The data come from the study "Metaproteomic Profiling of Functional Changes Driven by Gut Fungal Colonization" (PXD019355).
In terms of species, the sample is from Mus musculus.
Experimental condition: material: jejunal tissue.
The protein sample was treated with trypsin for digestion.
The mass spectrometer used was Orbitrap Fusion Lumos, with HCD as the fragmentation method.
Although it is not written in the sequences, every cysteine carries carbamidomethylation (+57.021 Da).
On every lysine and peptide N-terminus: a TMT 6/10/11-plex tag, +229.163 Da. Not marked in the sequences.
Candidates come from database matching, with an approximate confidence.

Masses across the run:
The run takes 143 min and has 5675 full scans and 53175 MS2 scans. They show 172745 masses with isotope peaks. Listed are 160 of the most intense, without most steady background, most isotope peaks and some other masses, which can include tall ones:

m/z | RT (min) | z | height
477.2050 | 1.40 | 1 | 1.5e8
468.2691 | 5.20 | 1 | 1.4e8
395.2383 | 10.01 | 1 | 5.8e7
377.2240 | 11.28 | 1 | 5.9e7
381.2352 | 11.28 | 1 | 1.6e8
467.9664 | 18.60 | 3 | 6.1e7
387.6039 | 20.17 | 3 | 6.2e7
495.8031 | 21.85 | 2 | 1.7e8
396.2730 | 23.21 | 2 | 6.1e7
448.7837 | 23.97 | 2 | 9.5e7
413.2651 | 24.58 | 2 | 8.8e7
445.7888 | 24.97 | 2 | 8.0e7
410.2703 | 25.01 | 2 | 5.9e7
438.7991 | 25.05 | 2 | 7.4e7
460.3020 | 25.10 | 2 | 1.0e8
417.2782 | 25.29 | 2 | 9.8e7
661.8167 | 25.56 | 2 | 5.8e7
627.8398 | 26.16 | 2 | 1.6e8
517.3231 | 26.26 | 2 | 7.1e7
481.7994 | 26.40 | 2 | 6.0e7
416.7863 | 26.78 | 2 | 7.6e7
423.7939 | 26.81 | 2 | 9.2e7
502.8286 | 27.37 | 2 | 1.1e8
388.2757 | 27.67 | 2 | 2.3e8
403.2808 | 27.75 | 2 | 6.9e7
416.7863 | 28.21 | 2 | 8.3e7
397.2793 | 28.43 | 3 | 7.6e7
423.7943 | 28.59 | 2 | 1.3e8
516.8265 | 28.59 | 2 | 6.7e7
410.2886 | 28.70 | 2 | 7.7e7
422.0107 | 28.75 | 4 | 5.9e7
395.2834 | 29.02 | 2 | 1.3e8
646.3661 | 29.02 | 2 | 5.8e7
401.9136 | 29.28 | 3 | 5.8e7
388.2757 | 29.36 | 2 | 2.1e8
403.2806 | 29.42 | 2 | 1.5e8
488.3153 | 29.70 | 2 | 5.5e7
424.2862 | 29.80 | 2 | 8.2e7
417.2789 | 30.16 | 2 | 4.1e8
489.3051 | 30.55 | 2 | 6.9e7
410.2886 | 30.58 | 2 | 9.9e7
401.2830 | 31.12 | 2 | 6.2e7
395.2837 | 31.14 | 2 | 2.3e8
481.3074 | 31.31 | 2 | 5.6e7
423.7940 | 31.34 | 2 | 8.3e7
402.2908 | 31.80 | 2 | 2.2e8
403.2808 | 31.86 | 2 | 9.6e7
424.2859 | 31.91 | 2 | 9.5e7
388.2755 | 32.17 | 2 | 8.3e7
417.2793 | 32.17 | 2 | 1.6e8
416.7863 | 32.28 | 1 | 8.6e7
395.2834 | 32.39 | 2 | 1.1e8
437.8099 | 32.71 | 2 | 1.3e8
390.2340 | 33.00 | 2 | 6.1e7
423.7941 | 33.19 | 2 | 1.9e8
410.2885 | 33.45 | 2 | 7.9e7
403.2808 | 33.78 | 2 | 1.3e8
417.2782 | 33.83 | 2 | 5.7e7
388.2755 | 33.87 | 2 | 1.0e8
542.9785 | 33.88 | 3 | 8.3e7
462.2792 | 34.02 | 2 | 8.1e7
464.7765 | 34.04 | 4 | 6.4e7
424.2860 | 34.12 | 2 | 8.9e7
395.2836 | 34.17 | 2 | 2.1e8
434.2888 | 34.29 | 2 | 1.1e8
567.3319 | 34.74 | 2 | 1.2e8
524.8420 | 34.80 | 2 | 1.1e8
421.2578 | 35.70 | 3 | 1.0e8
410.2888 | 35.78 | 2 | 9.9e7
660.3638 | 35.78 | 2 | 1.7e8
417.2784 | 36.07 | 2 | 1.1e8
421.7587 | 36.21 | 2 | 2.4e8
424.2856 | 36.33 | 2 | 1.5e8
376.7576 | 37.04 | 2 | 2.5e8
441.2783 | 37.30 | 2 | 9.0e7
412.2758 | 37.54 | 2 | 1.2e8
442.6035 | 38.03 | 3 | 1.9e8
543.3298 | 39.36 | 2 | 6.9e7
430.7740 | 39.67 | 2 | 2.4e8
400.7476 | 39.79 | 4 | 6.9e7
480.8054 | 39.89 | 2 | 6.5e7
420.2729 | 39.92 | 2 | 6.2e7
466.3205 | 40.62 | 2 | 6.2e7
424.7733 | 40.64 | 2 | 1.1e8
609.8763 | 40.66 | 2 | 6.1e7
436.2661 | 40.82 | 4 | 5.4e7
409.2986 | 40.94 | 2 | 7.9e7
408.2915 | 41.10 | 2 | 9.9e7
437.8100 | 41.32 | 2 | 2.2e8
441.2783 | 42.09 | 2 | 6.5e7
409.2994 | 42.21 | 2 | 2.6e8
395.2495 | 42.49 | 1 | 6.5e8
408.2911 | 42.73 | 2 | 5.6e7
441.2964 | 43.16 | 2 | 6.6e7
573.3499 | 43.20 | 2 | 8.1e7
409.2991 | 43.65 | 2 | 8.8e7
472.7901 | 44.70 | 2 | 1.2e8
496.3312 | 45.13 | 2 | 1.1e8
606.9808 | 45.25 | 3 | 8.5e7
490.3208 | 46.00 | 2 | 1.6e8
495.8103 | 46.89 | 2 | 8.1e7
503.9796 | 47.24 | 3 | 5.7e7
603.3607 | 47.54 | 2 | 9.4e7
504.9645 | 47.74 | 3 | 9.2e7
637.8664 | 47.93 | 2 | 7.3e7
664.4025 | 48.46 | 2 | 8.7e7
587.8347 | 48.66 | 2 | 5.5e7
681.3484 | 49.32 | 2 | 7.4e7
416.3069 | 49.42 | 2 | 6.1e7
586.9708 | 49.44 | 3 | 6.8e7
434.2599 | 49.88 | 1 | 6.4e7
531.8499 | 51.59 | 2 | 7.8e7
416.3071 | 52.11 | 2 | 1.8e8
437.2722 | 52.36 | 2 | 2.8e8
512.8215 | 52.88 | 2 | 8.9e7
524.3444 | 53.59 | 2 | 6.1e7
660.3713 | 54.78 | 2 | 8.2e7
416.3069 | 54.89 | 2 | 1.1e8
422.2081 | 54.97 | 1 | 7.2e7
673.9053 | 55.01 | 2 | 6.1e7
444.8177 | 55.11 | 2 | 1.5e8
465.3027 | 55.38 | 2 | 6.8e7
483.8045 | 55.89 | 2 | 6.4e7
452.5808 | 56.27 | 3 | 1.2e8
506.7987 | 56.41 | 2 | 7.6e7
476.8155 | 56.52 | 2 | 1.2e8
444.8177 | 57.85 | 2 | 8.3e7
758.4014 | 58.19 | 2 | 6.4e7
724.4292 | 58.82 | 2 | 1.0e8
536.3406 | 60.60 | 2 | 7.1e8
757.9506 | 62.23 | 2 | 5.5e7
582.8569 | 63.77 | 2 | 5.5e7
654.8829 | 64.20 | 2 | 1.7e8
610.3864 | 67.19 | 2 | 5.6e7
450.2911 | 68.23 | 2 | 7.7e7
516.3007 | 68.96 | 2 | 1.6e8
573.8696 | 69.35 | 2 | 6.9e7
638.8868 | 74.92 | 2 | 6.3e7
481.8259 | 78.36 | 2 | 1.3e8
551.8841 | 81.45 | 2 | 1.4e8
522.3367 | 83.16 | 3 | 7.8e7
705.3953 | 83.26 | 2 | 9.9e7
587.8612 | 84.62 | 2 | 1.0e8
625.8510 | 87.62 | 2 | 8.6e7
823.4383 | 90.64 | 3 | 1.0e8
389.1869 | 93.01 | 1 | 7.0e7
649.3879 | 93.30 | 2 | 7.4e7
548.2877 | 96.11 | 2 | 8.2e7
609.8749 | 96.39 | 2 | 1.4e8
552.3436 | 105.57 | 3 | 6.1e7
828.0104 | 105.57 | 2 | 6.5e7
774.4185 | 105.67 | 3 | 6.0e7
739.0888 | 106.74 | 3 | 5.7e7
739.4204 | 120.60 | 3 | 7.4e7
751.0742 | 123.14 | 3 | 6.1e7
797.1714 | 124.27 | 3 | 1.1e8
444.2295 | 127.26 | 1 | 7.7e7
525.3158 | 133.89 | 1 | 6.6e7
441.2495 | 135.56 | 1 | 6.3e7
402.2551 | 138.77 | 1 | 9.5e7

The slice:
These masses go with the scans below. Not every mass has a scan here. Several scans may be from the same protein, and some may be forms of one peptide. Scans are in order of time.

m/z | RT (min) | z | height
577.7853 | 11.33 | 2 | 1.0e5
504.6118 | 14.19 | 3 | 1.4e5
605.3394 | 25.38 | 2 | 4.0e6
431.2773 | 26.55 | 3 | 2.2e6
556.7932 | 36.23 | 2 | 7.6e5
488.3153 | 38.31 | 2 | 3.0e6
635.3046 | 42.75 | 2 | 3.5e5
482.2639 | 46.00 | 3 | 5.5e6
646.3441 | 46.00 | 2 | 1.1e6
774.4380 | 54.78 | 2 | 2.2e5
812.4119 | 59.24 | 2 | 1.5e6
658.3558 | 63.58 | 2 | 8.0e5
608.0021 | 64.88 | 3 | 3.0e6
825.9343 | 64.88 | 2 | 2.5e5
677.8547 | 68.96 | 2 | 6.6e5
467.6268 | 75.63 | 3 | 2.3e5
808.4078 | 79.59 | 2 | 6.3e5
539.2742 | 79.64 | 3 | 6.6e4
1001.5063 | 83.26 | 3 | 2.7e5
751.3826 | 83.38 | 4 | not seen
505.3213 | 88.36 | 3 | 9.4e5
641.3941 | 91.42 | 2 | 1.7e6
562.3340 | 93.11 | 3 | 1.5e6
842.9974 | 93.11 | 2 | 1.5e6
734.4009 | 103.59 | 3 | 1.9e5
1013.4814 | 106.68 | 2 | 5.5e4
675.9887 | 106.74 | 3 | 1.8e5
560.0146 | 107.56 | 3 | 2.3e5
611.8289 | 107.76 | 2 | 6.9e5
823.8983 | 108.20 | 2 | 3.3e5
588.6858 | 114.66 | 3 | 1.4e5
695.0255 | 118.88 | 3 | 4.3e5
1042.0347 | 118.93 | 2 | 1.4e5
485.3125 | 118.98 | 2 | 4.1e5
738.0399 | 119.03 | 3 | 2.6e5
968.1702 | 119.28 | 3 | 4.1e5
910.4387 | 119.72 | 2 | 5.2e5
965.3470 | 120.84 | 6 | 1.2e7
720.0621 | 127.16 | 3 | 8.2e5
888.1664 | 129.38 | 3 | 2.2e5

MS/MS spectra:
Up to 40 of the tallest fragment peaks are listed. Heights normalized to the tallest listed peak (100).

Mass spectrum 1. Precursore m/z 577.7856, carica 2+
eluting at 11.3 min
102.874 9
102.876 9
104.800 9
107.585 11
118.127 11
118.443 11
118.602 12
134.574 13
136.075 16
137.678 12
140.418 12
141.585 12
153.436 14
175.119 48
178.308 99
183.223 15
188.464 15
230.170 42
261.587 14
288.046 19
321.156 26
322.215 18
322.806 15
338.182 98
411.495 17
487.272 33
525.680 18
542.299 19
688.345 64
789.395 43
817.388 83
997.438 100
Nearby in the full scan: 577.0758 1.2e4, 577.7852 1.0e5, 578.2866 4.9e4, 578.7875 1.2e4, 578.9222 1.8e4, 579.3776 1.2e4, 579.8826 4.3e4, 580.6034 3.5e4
Possible identities: {"QESNEYR": "very likely, 90%"}
From: Vimentin (Vim, P20152)
Fragment ions:
- 136.075: imm Y
- 175.119: y_1
- 230.170: cleaved tag
- 321.156: y_2-NH3
- 338.182: y_2
- 487.272: b_2
- 688.345: b_4
- 789.395: a_5
- 817.388: b_5

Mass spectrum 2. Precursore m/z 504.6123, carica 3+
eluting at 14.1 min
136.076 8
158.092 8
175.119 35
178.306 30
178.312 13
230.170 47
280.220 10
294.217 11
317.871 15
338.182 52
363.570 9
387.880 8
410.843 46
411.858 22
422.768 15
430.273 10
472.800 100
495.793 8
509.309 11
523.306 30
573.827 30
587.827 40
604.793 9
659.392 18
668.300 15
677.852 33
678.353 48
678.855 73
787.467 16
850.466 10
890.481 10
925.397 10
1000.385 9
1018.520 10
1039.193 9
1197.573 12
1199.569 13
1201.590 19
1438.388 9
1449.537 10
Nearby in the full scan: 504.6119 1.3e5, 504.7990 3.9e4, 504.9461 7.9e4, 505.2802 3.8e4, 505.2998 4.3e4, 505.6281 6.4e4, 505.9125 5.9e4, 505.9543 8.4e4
Possible identities: {"KQESNEYR": "near certain, 99%"}
From: Vimentin (Vim, P20152)
Fragment ions:
- 136.076: imm Y
- 158.092: y_1-NH3
- 175.119: y_1
- 230.170: cleaved tag
- 294.217: b_1++
- 338.182: y_2
- 422.768: b_3++
- 523.306: b_5++
- 587.827: b_6++
- 668.300: y_5
- 925.397: y_7

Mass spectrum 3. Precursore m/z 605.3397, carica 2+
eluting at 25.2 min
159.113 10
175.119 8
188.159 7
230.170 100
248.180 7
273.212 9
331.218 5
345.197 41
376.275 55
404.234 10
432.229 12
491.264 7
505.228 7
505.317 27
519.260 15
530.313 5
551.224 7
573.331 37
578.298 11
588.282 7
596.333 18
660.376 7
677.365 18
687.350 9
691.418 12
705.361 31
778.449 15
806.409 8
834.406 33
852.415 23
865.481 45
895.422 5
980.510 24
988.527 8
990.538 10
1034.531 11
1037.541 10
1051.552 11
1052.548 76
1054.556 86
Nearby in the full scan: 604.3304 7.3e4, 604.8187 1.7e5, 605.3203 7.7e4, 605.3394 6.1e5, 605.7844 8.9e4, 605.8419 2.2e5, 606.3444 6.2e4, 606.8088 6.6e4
Possible identities: {"DSSSVEK": "near certain, 98%"}
From: Heterogeneous nuclear ribonucleoprotein A/B (Hnrnpab, Q99020)
Fragment ions:
- 230.170: cleaved tag
- 345.197: b_1
- 376.275: y_1
- 404.234: a_2
- 432.229: b_2
- 491.264: a_3
- 505.317: y_2
- 519.260: b_3
- 588.282: b_4-H2O
- 596.333: p-H2O++
- 677.365: a_5
- 687.350: b_5-H2O
- 691.418: y_4
- 705.361: b_5
- 778.449: y_5
- 806.409: a_6
- 834.406: b_6
- 865.481: y_6

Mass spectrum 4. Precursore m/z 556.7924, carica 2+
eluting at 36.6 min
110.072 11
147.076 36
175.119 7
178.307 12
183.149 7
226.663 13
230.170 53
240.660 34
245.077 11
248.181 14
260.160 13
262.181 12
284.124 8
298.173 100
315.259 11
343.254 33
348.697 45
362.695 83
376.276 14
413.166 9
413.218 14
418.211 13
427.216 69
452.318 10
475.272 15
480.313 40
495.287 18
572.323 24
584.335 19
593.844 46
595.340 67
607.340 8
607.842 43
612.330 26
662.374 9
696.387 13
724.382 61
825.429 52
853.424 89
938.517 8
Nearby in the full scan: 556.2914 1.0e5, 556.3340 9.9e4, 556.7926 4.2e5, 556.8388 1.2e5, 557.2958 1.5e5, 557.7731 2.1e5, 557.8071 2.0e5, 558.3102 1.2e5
Possible identities: {"LHDEEIQ": "near certain, 99%"}
From: Vimentin (Vim, P20152)
Fragment ions:
- 110.072: imm H
- 147.076: y_1
- 230.170: cleaved tag
- 245.077: int(DE)
- 260.160: y_2
- 315.259: a_1
- 343.254: b_1
- 362.695: b_4++
- 418.211: b_5-H2O++
- 427.216: b_5++
- 452.318: a_2
- 480.313: b_2
- 595.340: b_3
- 696.387: a_4
- 724.382: b_4
- 825.429: a_5
- 853.424: b_5

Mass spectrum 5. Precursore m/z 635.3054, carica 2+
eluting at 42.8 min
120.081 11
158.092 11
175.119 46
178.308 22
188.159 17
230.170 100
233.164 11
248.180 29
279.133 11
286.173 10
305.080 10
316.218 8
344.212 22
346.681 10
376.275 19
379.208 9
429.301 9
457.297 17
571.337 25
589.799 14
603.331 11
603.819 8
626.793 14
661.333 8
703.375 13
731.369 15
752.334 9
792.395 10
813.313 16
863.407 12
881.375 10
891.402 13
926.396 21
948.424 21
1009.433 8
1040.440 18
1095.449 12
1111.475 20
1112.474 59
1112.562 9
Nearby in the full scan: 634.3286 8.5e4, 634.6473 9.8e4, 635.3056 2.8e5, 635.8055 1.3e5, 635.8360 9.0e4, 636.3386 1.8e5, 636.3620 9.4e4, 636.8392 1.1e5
Possible identities: {"NLNCCGFR": "near certain, 99%"}
From: Tetraspanin-13 (Tspan13, Q9D8C2)
Fragment ions:
- 120.081: imm F
- 158.092: y_1-NH3
- 175.119: y_1
- 230.170: cleaved tag
- 316.218: a_1
- 344.212: b_1
- 379.208: y_3
- 429.301: a_2
- 457.297: b_2
- 571.337: b_3
- 626.793: p-NH3++
- 703.375: a_4
- 731.369: b_4
- 813.313: y_6
- 863.407: a_5
- 891.402: b_5
- 926.396: y_7
- 948.424: b_6

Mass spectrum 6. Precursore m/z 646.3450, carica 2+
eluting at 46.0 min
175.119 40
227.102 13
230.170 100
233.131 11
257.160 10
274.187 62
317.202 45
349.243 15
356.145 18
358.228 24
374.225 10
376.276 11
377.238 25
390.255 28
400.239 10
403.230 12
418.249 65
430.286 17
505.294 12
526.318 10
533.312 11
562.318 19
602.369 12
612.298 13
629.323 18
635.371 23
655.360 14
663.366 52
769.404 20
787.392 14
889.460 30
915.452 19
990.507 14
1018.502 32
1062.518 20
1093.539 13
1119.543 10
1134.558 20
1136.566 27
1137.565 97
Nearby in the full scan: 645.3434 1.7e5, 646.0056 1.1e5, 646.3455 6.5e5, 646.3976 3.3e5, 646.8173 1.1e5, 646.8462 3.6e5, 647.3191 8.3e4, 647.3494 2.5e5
Possible identities: {"FQGTPEEVR": "near certain, 99%"}
From: Pancreatic triacylglycerol lipase (Pnlip, Q6P8U6)
Fragment ions:
- 175.119: y_1
- 230.170: cleaved tag
- 257.160: y_2-NH3
- 274.187: y_2
- 349.243: a_1
- 356.145: int(PEE)
- 377.238: b_1
- 403.230: y_3
- 505.294: b_2
- 562.318: b_3
- 612.298: y_5-NH3
- 629.323: y_5
- 635.371: a_4
- 663.366: b_4
- 787.392: y_7
- 889.460: b_6
- 915.452: y_8
- 990.507: a_7
- 1018.502: b_7

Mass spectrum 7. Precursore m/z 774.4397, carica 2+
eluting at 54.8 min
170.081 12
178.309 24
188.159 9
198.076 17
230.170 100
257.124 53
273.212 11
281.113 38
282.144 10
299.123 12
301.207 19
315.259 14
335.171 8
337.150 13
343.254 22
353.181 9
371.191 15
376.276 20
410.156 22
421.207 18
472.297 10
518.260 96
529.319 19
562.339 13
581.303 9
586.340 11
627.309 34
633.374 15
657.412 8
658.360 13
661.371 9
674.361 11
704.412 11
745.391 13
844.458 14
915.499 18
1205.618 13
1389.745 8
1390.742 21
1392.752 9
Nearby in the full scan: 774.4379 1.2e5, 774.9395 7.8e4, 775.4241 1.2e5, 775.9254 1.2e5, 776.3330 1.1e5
Possible identities: {"IGEESVAAGEK": "near certain, 99%"}
From: Inositol monophosphatase 1 (Impa1, O55023)
Fragment ions:
- 230.170: cleaved tag
- 315.259: a_1
- 343.254: b_1
- 376.276: y_1
- 529.319: b_3
- 562.339: y_3
- 633.374: y_4
- 658.360: b_4
- 704.412: y_5
- 745.391: b_5
- 844.458: b_6
- 915.499: b_7
- 1205.618: y_10

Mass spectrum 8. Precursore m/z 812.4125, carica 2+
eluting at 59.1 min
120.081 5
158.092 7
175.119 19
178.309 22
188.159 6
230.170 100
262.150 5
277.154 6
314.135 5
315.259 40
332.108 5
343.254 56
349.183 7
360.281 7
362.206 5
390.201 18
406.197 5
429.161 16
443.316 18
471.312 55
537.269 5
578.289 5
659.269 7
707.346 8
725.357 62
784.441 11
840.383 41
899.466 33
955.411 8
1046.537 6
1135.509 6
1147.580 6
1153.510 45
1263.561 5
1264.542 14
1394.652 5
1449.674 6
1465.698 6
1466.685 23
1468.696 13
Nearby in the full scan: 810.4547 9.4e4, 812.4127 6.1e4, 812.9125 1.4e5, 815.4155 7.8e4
Possible identities: {"LQPTDDFTQSSR": "near certain, 99%"}
From: Phenazine biosynthesis-like domain-containing protein 2 (Pbld2, Q9CXN7)
Fragment ions:
- 120.081: imm F
- 158.092: y_1-NH3
- 175.119: y_1
- 230.170: cleaved tag
- 262.150: y_2
- 314.135: int(PTD)
- 315.259: a_1
- 332.108: int(TDD)
- 343.254: b_1
- 349.183: y_3
- 429.161: int(PTDD)
- 443.316: a_2
- 471.312: b_2
- 578.289: y_5
- 707.346: y_6-H2O
- 725.357: y_6
- 784.441: b_5
- 840.383: y_7
- 899.466: b_6
- 955.411: y_8
- 1046.537: b_7
- 1135.509: y_10-H2O
- 1147.580: b_8
- 1153.510: y_10
- 1263.561: y_11-H2O
- 1264.542: y_11-NH3

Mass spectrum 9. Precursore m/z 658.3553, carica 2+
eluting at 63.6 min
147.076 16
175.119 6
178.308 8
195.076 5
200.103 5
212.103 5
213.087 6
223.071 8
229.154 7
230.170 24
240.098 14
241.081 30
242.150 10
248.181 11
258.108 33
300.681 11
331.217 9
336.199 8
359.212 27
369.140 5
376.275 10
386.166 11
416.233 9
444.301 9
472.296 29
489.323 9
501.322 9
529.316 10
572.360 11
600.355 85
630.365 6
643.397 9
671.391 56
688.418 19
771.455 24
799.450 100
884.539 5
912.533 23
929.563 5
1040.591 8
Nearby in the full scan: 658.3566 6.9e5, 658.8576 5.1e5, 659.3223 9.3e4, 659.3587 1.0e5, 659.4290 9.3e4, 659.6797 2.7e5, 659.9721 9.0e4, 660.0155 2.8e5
Possible identities: {"ELQAQLQEQ": "toss-up, 50%", "ELQAQIQEQ": "toss-up, 50%"}
From: Vimentin (Vim, P20152) (or a close relative)
Fragment ions for the leading candidate:
- 147.076: y_1
- 200.103: int(QA)
- 230.170: cleaved tag
- 242.150: int(LQ)
- 258.108: y_2-H2O
- 331.217: a_1
- 359.212: b_1
- 386.166: y_3-H2O
- 444.301: a_2
- 472.296: b_2
- 572.360: a_3
- 600.355: b_3
- 643.397: a_4
- 671.391: b_4
- 771.455: a_5
- 799.450: b_5
- 884.539: a_6
- 912.533: b_6
- 1040.591: b_7

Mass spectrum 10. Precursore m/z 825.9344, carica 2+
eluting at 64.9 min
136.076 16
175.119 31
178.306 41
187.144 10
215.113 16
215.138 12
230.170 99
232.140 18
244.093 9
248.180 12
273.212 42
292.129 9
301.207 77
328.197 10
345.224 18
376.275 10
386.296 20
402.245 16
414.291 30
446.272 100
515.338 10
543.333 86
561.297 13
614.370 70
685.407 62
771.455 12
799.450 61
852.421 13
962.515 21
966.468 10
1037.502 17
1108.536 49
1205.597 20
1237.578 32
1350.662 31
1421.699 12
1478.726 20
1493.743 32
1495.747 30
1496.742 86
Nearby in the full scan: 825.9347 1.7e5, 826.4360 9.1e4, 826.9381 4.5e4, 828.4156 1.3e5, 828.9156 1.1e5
Possible identities: {"ALEAANYQDTIGR": "near certain, 99%"}
From: Vimentin (Vim, P20152)
Fragment ions:
- 136.076: imm Y
- 175.119: y_1
- 187.144: int(TI-CO)
- 215.113: y_2-NH3
- 215.138: int(TI)
- 230.170: cleaved tag
- 232.140: y_2
- 244.093: int(QD)
- 273.212: a_1
- 292.129: int(YQ)
- 301.207: b_1
- 328.197: y_3-NH3
- 345.224: y_3
- 386.296: a_2
- 414.291: b_2
- 446.272: y_4
- 515.338: a_3
- 543.333: b_3
- 561.297: y_5
- 614.370: b_4
- 685.407: b_5
- 771.455: a_6
- 799.450: b_6
- 852.421: y_7
- 962.515: b_7
- 966.468: y_8
- 1037.502: y_9
- 1108.536: y_10
- 1205.597: b_9
- 1237.578: y_11
- 1350.662: y_12

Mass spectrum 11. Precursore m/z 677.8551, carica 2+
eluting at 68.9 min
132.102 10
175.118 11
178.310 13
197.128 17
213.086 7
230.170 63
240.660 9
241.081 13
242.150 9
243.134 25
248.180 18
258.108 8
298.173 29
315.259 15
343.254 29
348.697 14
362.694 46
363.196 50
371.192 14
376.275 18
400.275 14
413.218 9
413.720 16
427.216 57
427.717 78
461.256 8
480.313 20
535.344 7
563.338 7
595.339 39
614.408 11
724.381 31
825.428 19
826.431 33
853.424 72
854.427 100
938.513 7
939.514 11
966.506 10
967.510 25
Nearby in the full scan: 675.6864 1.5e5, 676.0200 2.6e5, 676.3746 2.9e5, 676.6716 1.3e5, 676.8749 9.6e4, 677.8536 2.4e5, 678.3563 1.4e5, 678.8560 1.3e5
Compared with scan 4, the neutral mass is about 242.13 Da heavier. Shared peaks include that scan's b_1, b_2, b_3, b_4, b_4++, b_5 and b_5++.
Possible identities: {"LHDEEIQEL": "near certain, 99%"}
From: Vimentin (Vim, P20152)
Fragment ions:
- 132.102: y_1
- 230.170: cleaved tag
- 243.134: y_2-H2O
- 315.259: a_1
- 343.254: b_1
- 362.694: b_4++
- 371.192: y_3-H2O
- 427.216: b_5++
- 480.313: b_2
- 595.339: b_3
- 724.381: b_4
- 825.428: a_5
- 853.424: b_5
- 938.513: a_6
- 966.506: b_6

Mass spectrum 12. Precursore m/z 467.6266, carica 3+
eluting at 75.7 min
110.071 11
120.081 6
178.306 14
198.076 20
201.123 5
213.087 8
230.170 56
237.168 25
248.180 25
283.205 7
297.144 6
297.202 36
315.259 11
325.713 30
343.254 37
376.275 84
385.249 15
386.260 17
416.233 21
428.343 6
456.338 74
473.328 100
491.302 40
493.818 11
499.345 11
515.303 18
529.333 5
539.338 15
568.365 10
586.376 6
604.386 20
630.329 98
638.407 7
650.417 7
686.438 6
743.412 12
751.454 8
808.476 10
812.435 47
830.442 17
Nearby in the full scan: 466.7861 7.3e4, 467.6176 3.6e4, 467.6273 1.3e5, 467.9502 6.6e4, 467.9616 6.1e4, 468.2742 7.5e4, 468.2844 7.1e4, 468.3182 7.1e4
Possible identities: {"IIHGFIDK": "near certain, 99%"}
From: Pancreatic triacylglycerol lipase (Pnlip, Q6P8U6) (or a close relative)
Fragment ions:
- 110.071: imm H
- 120.081: imm F
- 230.170: cleaved tag
- 297.202: b_3++
- 315.259: a_1
- 325.713: b_4++
- 343.254: b_1
- 376.275: y_1
- 428.343: a_2
- 456.338: b_2
- 491.302: y_2
- 586.376: y_3-H2O
- 604.386: y_3
- 650.417: b_4
- 751.454: y_4
- 808.476: y_5

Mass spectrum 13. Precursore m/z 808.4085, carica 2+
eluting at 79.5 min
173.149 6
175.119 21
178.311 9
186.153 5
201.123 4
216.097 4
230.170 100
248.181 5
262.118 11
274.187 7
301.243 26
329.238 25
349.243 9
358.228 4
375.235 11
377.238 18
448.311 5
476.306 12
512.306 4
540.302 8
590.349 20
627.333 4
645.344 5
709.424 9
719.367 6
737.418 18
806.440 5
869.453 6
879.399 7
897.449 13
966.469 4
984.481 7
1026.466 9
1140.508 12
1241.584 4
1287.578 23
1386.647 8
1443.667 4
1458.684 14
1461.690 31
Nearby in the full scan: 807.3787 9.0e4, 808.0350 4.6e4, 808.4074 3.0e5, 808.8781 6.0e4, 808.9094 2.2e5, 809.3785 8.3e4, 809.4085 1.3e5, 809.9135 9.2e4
Possible identities: {"VFNFCSQETVR": "near certain, 99%"}
From: Pancreatic triacylglycerol lipase (Pnlip, Q6P8U6)
Fragment ions:
- 175.119: y_1
- 201.123: int(TV)
- 216.097: int(SQ)
- 230.170: cleaved tag
- 262.118: int(FN)
- 274.187: y_2
- 301.243: a_1
- 329.238: b_1
- 375.235: y_3
- 448.311: a_2
- 476.306: b_2
- 590.349: b_3
- 709.424: a_4
- 719.367: y_6
- 737.418: b_4
- 869.453: a_5
- 879.399: y_7
- 897.449: b_5
- 966.469: b_6-H2O
- 984.481: b_6
- 1026.466: y_8
- 1140.508: y_9
- 1241.584: b_8
- 1287.578: y_10

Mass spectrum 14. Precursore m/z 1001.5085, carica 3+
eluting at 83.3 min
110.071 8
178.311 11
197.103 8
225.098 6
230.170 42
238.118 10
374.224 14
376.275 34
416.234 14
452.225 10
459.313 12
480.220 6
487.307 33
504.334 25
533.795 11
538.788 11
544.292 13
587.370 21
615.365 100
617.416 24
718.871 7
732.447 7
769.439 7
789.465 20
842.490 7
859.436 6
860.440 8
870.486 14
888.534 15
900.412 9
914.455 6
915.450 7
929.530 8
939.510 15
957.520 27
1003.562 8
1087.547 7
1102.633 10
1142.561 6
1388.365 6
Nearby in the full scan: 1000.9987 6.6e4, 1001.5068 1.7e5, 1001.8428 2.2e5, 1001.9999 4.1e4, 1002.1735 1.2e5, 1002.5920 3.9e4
Possible identities: {"GSLQPGTSHVNEFDSDVDVGDLQK": "near certain, 99%"}
From: Pancreatic triacylglycerol lipase (Pnlip, Q6P8U6)
Fragment ions:
- 110.071: imm H
- 197.103: int(SH-CO)
- 225.098: int(SH)
- 230.170: cleaved tag
- 374.224: b_2
- 376.275: y_1
- 459.313: a_3
- 480.220: int(HVNE)
- 487.307: b_3
- 504.334: y_2
- 538.788: b_9-H2O++
- 587.370: a_4
- 615.365: b_4
- 617.416: y_3
- 718.871: b_12++
- 732.447: y_4
- 769.439: b_6
- 789.465: y_5
- 842.490: a_7
- 870.486: b_7
- 888.534: y_6
- 929.530: a_8
- 939.510: b_8-H2O
- 957.520: b_8
- 1003.562: y_7
- 1102.633: y_8

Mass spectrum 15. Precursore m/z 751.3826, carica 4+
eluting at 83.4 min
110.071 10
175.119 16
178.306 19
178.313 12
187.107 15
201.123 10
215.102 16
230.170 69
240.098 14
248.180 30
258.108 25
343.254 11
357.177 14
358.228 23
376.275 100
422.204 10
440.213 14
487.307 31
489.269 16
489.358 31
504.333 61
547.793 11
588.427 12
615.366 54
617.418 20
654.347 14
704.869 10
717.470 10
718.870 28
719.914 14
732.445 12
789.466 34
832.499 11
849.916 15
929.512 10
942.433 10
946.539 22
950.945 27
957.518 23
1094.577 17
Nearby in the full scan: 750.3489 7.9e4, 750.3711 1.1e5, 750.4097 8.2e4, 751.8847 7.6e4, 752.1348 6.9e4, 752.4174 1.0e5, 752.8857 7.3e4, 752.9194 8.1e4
Same neutral mass as scan 14, in a different charge state and at about the same time. Shared peaks include that scan's b_4, b_8, b_12++, y_1, y_2, y_3, y_4 and y_5.
Possible identities: {"GSLQPGTSHVNEFDSDVDVGDLQK": "near certain, 99%"}
From: Pancreatic triacylglycerol lipase (Pnlip, Q6P8U6)
Fragment ions:
- 110.071: imm H
- 187.107: int(DV-CO)
- 201.123: int(SL)
- 215.102: int(DV)
- 230.170: cleaved tag
- 357.177: int(DLQ)
- 376.275: y_1
- 487.307: b_3
- 504.333: y_2
- 547.793: b_9++
- 615.366: b_4
- 617.418: y_3
- 654.347: b_11++
- 718.870: b_12++
- 732.445: y_4
- 789.466: y_5
- 849.916: b_14++
- 942.433: b_16-NH3++
- 950.945: b_16++
- 957.518: b_8
- 1094.577: b_9

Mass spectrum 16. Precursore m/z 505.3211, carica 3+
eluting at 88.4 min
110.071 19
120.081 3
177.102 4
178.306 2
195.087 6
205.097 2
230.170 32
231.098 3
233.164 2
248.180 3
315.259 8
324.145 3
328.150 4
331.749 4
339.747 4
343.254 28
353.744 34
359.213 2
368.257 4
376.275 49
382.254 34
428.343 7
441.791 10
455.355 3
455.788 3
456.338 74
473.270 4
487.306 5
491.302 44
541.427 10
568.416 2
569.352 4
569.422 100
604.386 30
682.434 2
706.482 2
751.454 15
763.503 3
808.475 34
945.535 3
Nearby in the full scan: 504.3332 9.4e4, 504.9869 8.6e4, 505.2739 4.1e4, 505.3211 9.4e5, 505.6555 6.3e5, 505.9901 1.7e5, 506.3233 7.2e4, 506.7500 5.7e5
Compared with scan 12, the neutral mass is about 113.08 Da heavier. The peaks in common include scan 12's b_1, b_2, y_1, y_2, y_3, y_4 and y_5. Moved by the same mass, divided by the ion's charge: that scan's b_3++ to 353.744 (b_4++ here), b_4 to 763.503 (b_5 here), b_4++ to 382.254 (b_5++ here).
Possible identities: {"IIIHGFIDK": "near certain, 99%"}
From: Pancreatic triacylglycerol lipase (Pnlip, Q6P8U6)
Fragment ions:
- 110.071: imm H
- 120.081: imm F
- 177.102: int(GF-CO)
- 195.087: int(HG)
- 205.097: int(GF)
- 230.170: cleaved tag
- 315.259: a_1
- 343.254: b_1
- 353.744: b_4++
- 376.275: y_1
- 382.254: b_5++
- 428.343: a_2
- 455.788: b_6++
- 456.338: b_2
- 473.270: y_6++
- 491.302: y_2
- 541.427: a_3
- 569.422: b_3
- 604.386: y_3
- 706.482: b_4
- 751.454: y_4
- 763.503: b_5
- 808.475: y_5
- 945.535: y_6

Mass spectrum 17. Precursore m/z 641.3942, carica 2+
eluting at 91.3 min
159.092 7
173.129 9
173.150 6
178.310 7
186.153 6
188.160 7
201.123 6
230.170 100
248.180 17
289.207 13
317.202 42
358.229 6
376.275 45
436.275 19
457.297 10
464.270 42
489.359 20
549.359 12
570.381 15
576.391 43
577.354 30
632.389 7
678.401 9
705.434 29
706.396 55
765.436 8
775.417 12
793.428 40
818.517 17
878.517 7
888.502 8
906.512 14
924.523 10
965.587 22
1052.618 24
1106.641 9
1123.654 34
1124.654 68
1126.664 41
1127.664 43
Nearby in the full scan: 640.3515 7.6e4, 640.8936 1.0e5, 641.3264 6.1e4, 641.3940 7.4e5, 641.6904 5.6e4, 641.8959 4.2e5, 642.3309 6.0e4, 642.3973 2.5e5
Possible identities: {"SFLESLK": "near certain, 99%"}
From: Phenazine biosynthesis-like domain-containing protein 2 (Pbld2, Q9CXN7) (or a close relative)
Fragment ions:
- 173.129: int(SL-CO)
- 201.123: int(SL)
- 230.170: cleaved tag
- 289.207: a_1
- 317.202: b_1
- 376.275: y_1
- 436.275: a_2
- 464.270: b_2
- 489.359: y_2
- 549.359: a_3
- 576.391: y_3
- 577.354: b_3
- 632.389: p-H2O++
- 678.401: a_4
- 705.434: y_4
- 706.396: b_4
- 765.436: a_5
- 775.417: b_5-H2O
- 793.428: b_5
- 818.517: y_5
- 878.517: a_6
- 888.502: b_6-H2O
- 906.512: b_6
- 965.587: y_6

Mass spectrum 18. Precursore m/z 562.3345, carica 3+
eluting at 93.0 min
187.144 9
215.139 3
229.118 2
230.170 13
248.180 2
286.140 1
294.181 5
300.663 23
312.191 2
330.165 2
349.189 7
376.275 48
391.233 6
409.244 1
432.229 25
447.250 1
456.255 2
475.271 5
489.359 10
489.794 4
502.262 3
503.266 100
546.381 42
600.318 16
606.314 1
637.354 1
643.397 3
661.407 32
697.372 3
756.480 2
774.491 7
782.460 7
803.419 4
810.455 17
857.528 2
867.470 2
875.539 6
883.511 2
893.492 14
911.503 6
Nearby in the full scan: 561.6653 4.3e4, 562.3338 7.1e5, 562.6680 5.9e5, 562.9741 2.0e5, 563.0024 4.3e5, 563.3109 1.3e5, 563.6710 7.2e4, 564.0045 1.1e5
Possible identities: {"SDAPPLTLDGIK": "near certain, 99%"}
From: Acyl carrier protein, mitochondrial (Ndufab1, Q9CR21)
Fragment ions:
- 187.144: int(LT-CO)
- 215.139: int(LT)
- 229.118: int(LD)
- 230.170: cleaved tag
- 286.140: int(LDG)
- 294.181: int(PLT-H2O)
- 312.191: int(PLT)
- 330.165: int(TLD)
- 376.275: y_1
- 409.244: int(PPLT)
- 432.229: b_2
- 475.271: a_3
- 489.359: y_2
- 503.266: b_3
- 546.381: y_3
- 600.318: b_4
- 637.354: int(PPLTLD)
- 643.397: y_4-H2O
- 661.407: y_4
- 697.372: b_5
- 756.480: y_5-H2O
- 774.491: y_5
- 782.460: a_6
- 810.455: b_6
- 857.528: y_6-H2O
- 875.539: y_6
- 883.511: a_7
- 893.492: b_7-H2O
- 911.503: b_7

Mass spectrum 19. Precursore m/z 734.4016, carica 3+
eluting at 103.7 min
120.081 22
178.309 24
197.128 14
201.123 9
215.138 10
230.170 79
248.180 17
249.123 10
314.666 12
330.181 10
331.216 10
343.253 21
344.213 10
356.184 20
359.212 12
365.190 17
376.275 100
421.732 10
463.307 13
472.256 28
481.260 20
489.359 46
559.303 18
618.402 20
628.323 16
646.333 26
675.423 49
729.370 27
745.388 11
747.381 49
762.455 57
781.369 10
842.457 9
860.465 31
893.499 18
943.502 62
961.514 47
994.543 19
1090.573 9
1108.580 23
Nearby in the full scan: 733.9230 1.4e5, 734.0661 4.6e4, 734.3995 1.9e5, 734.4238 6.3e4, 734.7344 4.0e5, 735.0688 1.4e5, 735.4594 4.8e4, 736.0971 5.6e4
Possible identities: {"NTNSTLTFVTMSGELK": "near certain, 99%"}
From: Phenazine biosynthesis-like domain-containing protein 2 (Pbld2, Q9CXN7)
Fragment ions:
- 120.081: imm F
- 197.128: int(TL-H2O)
- 201.123: int(VT)
- 215.138: int(TL)
- 230.170: cleaved tag
- 249.123: int(TF)
- 344.213: b_1
- 376.275: y_1
- 489.359: y_2
- 559.303: b_3
- 618.402: y_3
- 628.323: b_4-H2O
- 646.333: b_4
- 675.423: y_4
- 729.370: b_5-H2O
- 747.381: b_5
- 762.455: y_5
- 842.457: b_6-H2O
- 860.465: b_6
- 893.499: y_6
- 943.502: b_7-H2O
- 961.514: b_7
- 994.543: y_7
- 1090.573: b_8-H2O
- 1108.580: b_8

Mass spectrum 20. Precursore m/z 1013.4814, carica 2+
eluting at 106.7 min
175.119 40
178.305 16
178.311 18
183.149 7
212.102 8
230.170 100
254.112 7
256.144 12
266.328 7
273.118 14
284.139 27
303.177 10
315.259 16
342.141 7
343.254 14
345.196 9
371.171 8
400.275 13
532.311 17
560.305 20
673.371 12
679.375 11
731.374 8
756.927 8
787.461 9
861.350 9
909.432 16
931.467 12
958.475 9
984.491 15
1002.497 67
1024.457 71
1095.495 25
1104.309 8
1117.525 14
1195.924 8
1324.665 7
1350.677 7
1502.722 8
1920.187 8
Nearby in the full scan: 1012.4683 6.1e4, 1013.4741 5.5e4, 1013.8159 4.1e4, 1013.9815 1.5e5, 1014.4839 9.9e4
Possible identities: {"LGCFSDDAPWSGTLDR": "very likely, 90%"}
From: Pancreatic triacylglycerol lipase (Pnlip, Q6P8U6)
Fragment ions:
- 175.119: y_1
- 230.170: cleaved tag
- 256.144: int(PW-CO)
- 273.118: y_2-NH3
- 284.139: int(PW)
- 315.259: a_1
- 343.254: b_1
- 371.171: int(PWS)
- 400.275: b_2
- 532.311: a_3
- 560.305: b_3
- 909.432: b_6
- 931.467: y_8
- 984.491: y_9-H2O
- 1002.497: y_9
- 1024.457: b_7
- 1095.495: b_8
- 1117.525: y_10

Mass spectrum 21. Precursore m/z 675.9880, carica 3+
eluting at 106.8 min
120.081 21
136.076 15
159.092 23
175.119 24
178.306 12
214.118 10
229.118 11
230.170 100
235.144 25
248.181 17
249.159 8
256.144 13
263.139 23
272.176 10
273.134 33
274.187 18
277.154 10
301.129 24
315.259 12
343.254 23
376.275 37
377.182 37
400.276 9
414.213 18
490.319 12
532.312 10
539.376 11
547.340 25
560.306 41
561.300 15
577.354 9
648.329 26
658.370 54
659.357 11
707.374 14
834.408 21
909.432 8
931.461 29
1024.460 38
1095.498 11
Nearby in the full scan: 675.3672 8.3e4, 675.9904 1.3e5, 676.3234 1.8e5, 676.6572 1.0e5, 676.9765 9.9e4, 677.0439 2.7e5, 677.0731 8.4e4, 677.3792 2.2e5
Same neutral mass as scan 20, in a different charge state and at about the same time. Recurring here: scan 20's b_1, b_2, b_3, b_6, b_7, b_8, y_1 and y_8.
Possible identities: {"LGCFSDDAPWSGTLDR": "near certain, 99%"}
From: Pancreatic triacylglycerol lipase (Pnlip, Q6P8U6)
Fragment ions:
- 120.081: imm F
- 159.092: imm W
- 175.119: y_1
- 230.170: cleaved tag
- 315.259: a_1
- 343.254: b_1
- 400.276: b_2
- 532.312: a_3
- 560.306: b_3
- 561.300: y_5
- 648.329: y_6
- 707.374: b_4
- 834.408: y_7
- 909.432: b_6
- 931.461: y_8
- 1024.460: b_7
- 1095.498: b_8

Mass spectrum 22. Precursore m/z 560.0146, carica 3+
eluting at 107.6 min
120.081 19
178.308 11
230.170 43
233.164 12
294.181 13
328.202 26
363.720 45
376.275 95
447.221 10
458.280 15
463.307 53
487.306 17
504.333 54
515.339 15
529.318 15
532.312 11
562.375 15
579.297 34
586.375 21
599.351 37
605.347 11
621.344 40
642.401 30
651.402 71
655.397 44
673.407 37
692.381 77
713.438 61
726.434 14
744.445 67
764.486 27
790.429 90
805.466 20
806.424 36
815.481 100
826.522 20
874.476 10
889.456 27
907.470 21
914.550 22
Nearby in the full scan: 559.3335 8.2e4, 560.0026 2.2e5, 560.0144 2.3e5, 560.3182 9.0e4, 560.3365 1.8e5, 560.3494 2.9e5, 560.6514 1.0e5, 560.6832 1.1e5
Possible identities: {"ATLASAAVLFQK": "near certain, 99%"}
From: Phenazine biosynthesis-like domain-containing protein 2 (Pbld2, Q9CXN7)
Fragment ions:
- 120.081: imm F
- 230.170: cleaved tag
- 376.275: y_1
- 487.306: y_2-NH3
- 504.333: y_2
- 515.339: b_3
- 586.375: b_4
- 651.402: y_3
- 655.397: b_5-H2O
- 673.407: b_5
- 726.434: b_6-H2O
- 744.445: b_6
- 764.486: y_4
- 815.481: b_7
- 914.550: b_8

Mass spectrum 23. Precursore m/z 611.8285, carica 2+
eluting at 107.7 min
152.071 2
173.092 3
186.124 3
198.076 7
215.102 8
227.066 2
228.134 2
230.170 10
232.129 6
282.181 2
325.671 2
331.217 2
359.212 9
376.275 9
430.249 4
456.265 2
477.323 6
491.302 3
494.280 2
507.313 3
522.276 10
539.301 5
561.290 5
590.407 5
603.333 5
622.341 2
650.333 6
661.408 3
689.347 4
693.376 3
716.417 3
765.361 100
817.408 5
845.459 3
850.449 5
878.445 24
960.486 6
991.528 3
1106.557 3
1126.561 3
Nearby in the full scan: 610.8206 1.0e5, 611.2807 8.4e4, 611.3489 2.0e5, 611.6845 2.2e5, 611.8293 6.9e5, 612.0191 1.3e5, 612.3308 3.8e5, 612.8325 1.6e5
Possible identities: {"EYQDLLNV": "near certain, 99%"}
From: Vimentin (Vim, P20152) (or a close relative)
Fragment ions:
- 215.102: y_2-NH3
- 228.134: int(LN)
- 230.170: cleaved tag
- 232.129: y_2
- 331.217: a_1
- 359.212: b_1
- 494.280: a_2
- 522.276: b_2
- 622.341: a_3
- 650.333: b_3
- 765.361: b_4
- 850.449: a_5
- 878.445: b_5
- 991.528: b_6

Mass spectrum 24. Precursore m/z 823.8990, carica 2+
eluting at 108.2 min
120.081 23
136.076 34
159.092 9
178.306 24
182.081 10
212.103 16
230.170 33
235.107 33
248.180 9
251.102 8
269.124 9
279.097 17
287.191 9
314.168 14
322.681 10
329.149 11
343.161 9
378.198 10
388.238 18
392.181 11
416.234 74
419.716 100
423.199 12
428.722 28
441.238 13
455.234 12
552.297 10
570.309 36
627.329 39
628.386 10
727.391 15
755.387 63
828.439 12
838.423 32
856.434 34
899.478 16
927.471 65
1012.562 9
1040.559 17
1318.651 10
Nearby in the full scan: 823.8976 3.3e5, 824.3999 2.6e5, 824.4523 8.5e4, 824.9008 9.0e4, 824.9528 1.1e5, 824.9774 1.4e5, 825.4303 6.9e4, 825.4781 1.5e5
Possible identities: {"GEPGGQTALYDFY": "near certain, 99%"}
From: Phenazine biosynthesis-like domain-containing protein 2 (Pbld2, Q9CXN7)
Fragment ions:
- 120.081: imm F
- 136.076: imm Y
- 182.081: y_1
- 212.103: int(PGG)
- 230.170: cleaved tag
- 251.102: int(YD-CO)
- 279.097: int(YD)
- 287.191: b_1
- 329.149: y_2
- 388.238: a_2
- 392.181: int(LYD)
- 416.234: b_2
- 552.297: b_4-H2O
- 570.309: b_4
- 627.329: b_5
- 727.391: a_6
- 755.387: b_6
- 828.439: a_7
- 838.423: b_7-H2O
- 856.434: b_7
- 899.478: a_8
- 927.471: b_8
- 1012.562: a_9
- 1040.559: b_9
- 1318.651: b_11

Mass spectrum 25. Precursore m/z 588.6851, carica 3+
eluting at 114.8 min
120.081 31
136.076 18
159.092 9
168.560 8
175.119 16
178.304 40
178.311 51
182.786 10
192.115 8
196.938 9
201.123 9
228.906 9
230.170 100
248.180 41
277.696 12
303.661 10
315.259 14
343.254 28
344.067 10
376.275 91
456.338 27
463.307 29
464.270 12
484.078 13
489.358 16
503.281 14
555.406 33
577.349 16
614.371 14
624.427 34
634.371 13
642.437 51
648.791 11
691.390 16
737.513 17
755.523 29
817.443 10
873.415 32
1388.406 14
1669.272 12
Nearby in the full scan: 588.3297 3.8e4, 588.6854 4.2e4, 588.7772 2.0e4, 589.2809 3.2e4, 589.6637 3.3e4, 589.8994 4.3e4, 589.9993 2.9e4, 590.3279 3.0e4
Possible identities: {"ILVSLFGNGGNSK": "near certain, 99%"}
From: Pancreatic triacylglycerol lipase (Pnlip, Q6P8U6)
Fragment ions:
- 120.081: imm F
- 201.123: int(SL)
- 230.170: cleaved tag
- 315.259: a_1
- 343.254: b_1
- 376.275: y_1
- 456.338: b_2
- 463.307: y_2
- 555.406: b_3
- 577.349: y_3
- 624.427: b_4-H2O
- 634.371: y_4
- 642.437: b_4
- 691.390: y_5
- 737.513: b_5-H2O
- 755.523: b_5

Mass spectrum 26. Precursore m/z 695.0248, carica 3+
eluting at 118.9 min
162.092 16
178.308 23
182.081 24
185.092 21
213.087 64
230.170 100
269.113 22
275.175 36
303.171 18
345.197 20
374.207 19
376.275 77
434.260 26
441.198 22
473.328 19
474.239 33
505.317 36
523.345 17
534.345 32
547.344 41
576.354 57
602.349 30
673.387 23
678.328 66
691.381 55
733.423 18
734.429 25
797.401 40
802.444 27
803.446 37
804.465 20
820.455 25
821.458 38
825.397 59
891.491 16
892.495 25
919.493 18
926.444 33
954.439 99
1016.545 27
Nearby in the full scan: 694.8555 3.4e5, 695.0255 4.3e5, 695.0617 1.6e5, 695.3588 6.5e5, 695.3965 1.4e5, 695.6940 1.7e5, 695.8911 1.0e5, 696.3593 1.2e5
Possible identities: {"DEFGFEIPDIDAEK": "near certain, 99%"}
From: Acyl carrier protein, mitochondrial (Ndufab1, Q9CR21)
Fragment ions:
- 185.092: int(PD-CO)
- 213.087: int(PD)
- 230.170: cleaved tag
- 345.197: b_1
- 376.275: y_1
- 441.198: int(PDID)
- 474.239: b_2
- 505.317: y_2
- 576.354: y_3
- 678.328: b_4
- 691.381: y_4
- 797.401: a_5
- 804.465: y_5
- 825.397: b_5
- 919.493: y_6
- 926.444: a_6
- 954.439: b_6
- 1016.545: y_7

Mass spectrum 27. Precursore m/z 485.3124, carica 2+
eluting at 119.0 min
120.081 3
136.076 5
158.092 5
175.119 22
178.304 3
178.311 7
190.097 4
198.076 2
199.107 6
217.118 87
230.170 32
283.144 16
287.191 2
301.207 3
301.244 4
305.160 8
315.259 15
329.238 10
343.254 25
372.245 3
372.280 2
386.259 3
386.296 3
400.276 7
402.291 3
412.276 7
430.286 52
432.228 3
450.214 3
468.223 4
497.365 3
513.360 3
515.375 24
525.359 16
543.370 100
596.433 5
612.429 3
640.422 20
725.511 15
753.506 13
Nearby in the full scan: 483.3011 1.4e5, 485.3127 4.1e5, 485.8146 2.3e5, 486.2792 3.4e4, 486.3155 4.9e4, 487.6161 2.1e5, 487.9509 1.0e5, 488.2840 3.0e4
Possible identities: {"ISLPLPT": "very likely, 95%"}
From: Vimentin (Vim, P20152) (or a close relative)
Fragment ions:
- 199.107: y_2-H2O
- 217.118: y_2
- 230.170: cleaved tag
- 315.259: a_1
- 343.254: b_1
- 402.291: a_2
- 412.276: b_2-H2O
- 430.286: b_2
- 515.375: a_3
- 525.359: b_3-H2O
- 543.370: b_3
- 612.429: a_4
- 640.422: b_4
- 725.511: a_5
- 753.506: b_5

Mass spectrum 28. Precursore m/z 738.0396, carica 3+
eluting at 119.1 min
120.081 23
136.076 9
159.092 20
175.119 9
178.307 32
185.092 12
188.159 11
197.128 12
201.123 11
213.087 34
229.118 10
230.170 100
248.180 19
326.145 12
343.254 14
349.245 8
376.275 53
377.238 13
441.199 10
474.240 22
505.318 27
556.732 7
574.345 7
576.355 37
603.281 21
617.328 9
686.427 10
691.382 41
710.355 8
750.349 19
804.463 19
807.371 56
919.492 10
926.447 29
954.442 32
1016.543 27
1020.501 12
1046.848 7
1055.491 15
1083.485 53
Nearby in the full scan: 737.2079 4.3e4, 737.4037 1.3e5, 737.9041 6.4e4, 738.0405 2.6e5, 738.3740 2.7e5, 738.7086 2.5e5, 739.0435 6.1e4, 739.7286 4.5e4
Against scan 26, this peptide measures about 129.04 Da heavier. Shared peaks include that scan's y_1, y_2, y_3, y_4, y_5, y_6 and y_7. Moved by the same mass: that scan's b_1 to 474.240 (b_2 here), b_2 to 603.281 (b_3 here), b_4 to 807.371 (b_5 here), b_5 to 954.442 (b_6 here), b_6 to 1083.485 (b_7 here).
Possible identities: {"EDEFGFEIPDIDAEK": "near certain, 99%"}
From: Acyl carrier protein, mitochondrial (Ndufab1, Q9CR21)
Fragment ions:
- 120.081: imm F
- 185.092: int(PD-CO)
- 201.123: int(DI-CO)
- 213.087: int(PD)
- 229.118: int(DI)
- 230.170: cleaved tag
- 376.275: y_1
- 441.199: int(PDID)
- 474.240: b_2
- 505.318: y_2
- 576.355: y_3
- 603.281: b_3
- 691.382: y_4
- 750.349: b_4
- 804.463: y_5
- 807.371: b_5
- 919.492: y_6
- 926.447: a_6
- 954.442: b_6
- 1016.543: y_7
- 1055.491: a_7
- 1083.485: b_7

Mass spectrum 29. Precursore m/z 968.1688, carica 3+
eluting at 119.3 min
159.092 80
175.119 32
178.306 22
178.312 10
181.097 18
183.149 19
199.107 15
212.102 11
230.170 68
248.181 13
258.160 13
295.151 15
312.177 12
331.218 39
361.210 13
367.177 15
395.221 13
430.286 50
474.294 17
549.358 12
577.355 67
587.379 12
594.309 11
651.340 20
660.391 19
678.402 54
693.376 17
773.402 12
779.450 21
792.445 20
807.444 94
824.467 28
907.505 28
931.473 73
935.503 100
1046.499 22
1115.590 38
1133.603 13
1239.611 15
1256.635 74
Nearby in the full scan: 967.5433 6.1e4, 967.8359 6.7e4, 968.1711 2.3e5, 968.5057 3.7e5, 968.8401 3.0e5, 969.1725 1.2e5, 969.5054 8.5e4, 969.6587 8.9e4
Possible identities: {"TVFTEQPTWVIDPIDGTTNFVHR": "near certain, 99%"}
From: a variant or close relative of Inositol monophosphatase 1 (Impa1, O55023)
Fragment ions:
- 159.092: imm W
- 175.119: y_1
- 181.097: int(PT-H2O)
- 199.107: int(PT)
- 230.170: cleaved tag
- 295.151: y_2-NH3
- 312.177: y_2
- 331.218: b_1
- 430.286: b_2
- 549.358: a_3
- 577.355: b_3
- 660.391: b_4-H2O
- 678.402: b_4
- 773.402: y_6
- 779.450: a_5
- 807.444: b_5
- 907.505: a_6
- 931.473: y_8
- 935.503: b_6
- 1046.499: y_9
- 1115.590: b_8-H2O
- 1133.603: b_8
- 1239.611: y_11-NH3
- 1256.635: y_11

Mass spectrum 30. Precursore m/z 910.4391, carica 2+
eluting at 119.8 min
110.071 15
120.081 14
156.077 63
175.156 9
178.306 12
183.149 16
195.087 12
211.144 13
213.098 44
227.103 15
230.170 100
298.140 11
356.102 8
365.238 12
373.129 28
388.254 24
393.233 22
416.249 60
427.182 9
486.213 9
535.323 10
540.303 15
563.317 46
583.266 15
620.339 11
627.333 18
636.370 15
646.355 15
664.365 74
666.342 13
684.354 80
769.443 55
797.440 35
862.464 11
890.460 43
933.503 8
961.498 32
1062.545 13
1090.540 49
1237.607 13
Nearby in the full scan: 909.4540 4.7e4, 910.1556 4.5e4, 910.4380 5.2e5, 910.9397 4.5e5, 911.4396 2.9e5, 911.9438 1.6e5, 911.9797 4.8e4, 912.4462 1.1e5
Possible identities: {"WFTPEAEFPLCGH": "near certain, 99%"}
From: Phenazine biosynthesis-like domain-containing protein 2 (Pbld2, Q9CXN7)
Fragment ions:
- 110.071: imm H
- 120.081: imm F
- 156.077: y_1
- 183.149: int(PL-CO)
- 195.087: y_2-H2O
- 211.144: int(PL)
- 213.098: y_2
- 227.103: int(PE)
- 230.170: cleaved tag
- 298.140: int(PEA)
- 373.129: y_3
- 388.254: a_1
- 416.249: b_1
- 427.182: int(PEAE)
- 486.213: y_4
- 535.323: a_2
- 563.317: b_2
- 583.266: y_5
- 636.370: a_3
- 646.355: b_3-H2O
- 664.365: b_3
- 862.464: a_5
- 890.460: b_5
- 933.503: a_6
- 961.498: b_6
- 1062.545: a_7
- 1090.540: b_7
- 1237.607: b_8

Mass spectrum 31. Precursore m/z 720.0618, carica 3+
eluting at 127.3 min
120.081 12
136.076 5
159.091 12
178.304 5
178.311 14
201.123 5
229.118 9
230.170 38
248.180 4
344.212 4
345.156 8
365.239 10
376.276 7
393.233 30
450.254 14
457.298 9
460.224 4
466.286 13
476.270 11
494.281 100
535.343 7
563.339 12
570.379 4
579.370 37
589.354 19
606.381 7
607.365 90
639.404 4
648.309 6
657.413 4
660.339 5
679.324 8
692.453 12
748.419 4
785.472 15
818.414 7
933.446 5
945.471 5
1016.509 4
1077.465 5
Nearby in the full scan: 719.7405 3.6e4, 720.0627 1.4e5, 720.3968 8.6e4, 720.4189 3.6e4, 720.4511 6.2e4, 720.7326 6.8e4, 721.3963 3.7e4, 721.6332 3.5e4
Possible identities: {"NILSQIVDIDGIWEGTR": "very likely, 90%"}
From: Pancreatic triacylglycerol lipase (Pnlip, Q6P8U6)
Fragment ions:
- 159.091: imm W
- 230.170: cleaved tag
- 344.212: b_1
- 457.298: b_2
- 570.379: b_3
- 639.404: b_4-H2O
- 648.309: y_5
- 657.413: b_4
- 785.472: b_5
- 818.414: y_7
- 933.446: y_8

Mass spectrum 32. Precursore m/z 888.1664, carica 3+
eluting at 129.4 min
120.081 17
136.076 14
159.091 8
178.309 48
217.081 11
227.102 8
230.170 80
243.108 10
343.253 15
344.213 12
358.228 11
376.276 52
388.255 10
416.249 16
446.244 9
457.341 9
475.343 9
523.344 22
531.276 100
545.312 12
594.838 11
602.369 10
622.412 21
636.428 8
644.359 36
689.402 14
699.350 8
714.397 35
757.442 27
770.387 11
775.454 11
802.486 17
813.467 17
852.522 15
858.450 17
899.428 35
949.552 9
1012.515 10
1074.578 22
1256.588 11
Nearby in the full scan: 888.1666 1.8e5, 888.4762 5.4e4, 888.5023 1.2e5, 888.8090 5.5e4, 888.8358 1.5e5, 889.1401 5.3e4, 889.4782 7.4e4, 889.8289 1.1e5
Possible identities: {"QLQDVFNLLPDASLQEFVK": "very likely, 90%"}
From: 26S proteasome non-ATPase regulatory subunit 7 (Psmd7, P26516)
Fragment ions:
- 120.081: imm F
- 230.170: cleaved tag
- 358.228: b_1
- 376.276: y_1
- 475.343: y_2
- 622.412: y_3
- 714.397: b_4
- 813.467: b_5
- 1074.578: b_7

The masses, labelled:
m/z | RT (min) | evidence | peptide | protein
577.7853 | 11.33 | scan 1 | QESNEYR | Vim
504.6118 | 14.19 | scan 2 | KQESNEYR | Vim
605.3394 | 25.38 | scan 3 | DSSSVEK | Hnrnpab
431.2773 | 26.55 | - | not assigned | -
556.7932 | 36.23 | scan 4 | LHDEEIQ | Vim
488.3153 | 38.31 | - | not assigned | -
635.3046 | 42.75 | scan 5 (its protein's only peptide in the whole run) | NLNCCGFR | Tspan13 (rests on one peptide)
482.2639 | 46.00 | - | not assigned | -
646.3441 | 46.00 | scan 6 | FQGTPEEVR | Pnlip
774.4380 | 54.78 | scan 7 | IGEESVAAGEK | Impa1
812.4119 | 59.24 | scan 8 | LQPTDDFTQSSR | Pbld2
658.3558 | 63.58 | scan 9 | ELQAQLQEQ (I or L uncertain) | Vim (or a close relative)
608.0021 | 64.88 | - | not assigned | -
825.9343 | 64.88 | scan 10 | ALEAANYQDTIGR | Vim
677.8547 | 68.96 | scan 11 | LHDEEIQEL | Vim
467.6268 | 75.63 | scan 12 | IIHGFIDK | Pnlip (or a close relative)
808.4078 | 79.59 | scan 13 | VFNFCSQETVR | Pnlip
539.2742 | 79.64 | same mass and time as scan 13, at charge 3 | VFNFCSQETVR | Pnlip
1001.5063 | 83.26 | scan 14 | GSLQPGTSHVNEFDSDVDVGDLQK | Pnlip
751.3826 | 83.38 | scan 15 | GSLQPGTSHVNEFDSDVDVGDLQK | Pnlip
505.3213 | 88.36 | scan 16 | IIIHGFIDK | Pnlip
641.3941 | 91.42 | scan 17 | SFLESLK | Pbld2 (or a close relative)
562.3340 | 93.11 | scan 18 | SDAPPLTLDGIK | Ndufab1
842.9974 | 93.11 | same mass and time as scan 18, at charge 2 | SDAPPLTLDGIK | Ndufab1
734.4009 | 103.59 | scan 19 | NTNSTLTFVTMSGELK | Pbld2
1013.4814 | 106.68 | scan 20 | LGCFSDDAPWSGTLDR | Pnlip
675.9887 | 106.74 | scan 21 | LGCFSDDAPWSGTLDR | Pnlip
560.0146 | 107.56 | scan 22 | ATLASAAVLFQK | Pbld2
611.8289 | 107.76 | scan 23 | EYQDLLNV | Vim (or a close relative)
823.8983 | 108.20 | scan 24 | GEPGGQTALYDFY | Pbld2
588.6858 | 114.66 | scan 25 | ILVSLFGNGGNSK | Pnlip
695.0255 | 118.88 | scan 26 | DEFGFEIPDIDAEK | Ndufab1
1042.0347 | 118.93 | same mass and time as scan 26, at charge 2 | DEFGFEIPDIDAEK | Ndufab1
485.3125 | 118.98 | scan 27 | ISLPLPT | Vim (or a close relative)
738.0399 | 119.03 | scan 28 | EDEFGFEIPDIDAEK | Ndufab1
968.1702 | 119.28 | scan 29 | TVFTEQPTWVIDPIDGTTNFVHR | a variant or close relative of Impa1
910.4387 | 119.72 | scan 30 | WFTPEAEFPLCGH | Pbld2
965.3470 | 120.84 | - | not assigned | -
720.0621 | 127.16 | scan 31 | NILSQIVDIDGIWEGTR | Pnlip
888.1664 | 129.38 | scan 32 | QLQDVFNLLPDASLQEFVK | Psmd7

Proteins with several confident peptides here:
- Scans 1, 2, 4, 9, 10, 11, 23 and 27: 8 peptides of Vimentin (Vim, P20152). These scans cover residues 237-252, 313-320, 352-364, 382-389 and 411-417 of its 466 residues. 3 of the peptides could also come from a close relative.
- Scans 6, 12, 13, 14, 15, 16, 20, 21, 25 and 31: 8 peptides of Pancreatic triacylglycerol lipase (Pnlip, Q6P8U6). These scans cover residues 24-39, 89-97, 199-207, 257-273, 372-384, 391-414 and 445-455 of its 465 residues. 1 of the peptides could also come from a close relative.
- Scans 7 and 29: 2 peptides of Inositol monophosphatase 1 (Impa1, O55023) or of its close relatives.
- Scans 8, 17, 19, 22, 24 and 30: 6 peptides of Phenazine biosynthesis-like domain-containing protein 2 (Pbld2, Q9CXN7). These scans cover residues 53-64, 69-93, 96-111, 172-178 and 202-214 of its 288 residues. 1 of the peptides could also come from a close relative.
- Scans 18, 26 and 28: 3 peptides of Acyl carrier protein, mitochondrial (Ndufab1, Q9CR21). These scans cover residues 69-80 and 123-137 of its 156 residues.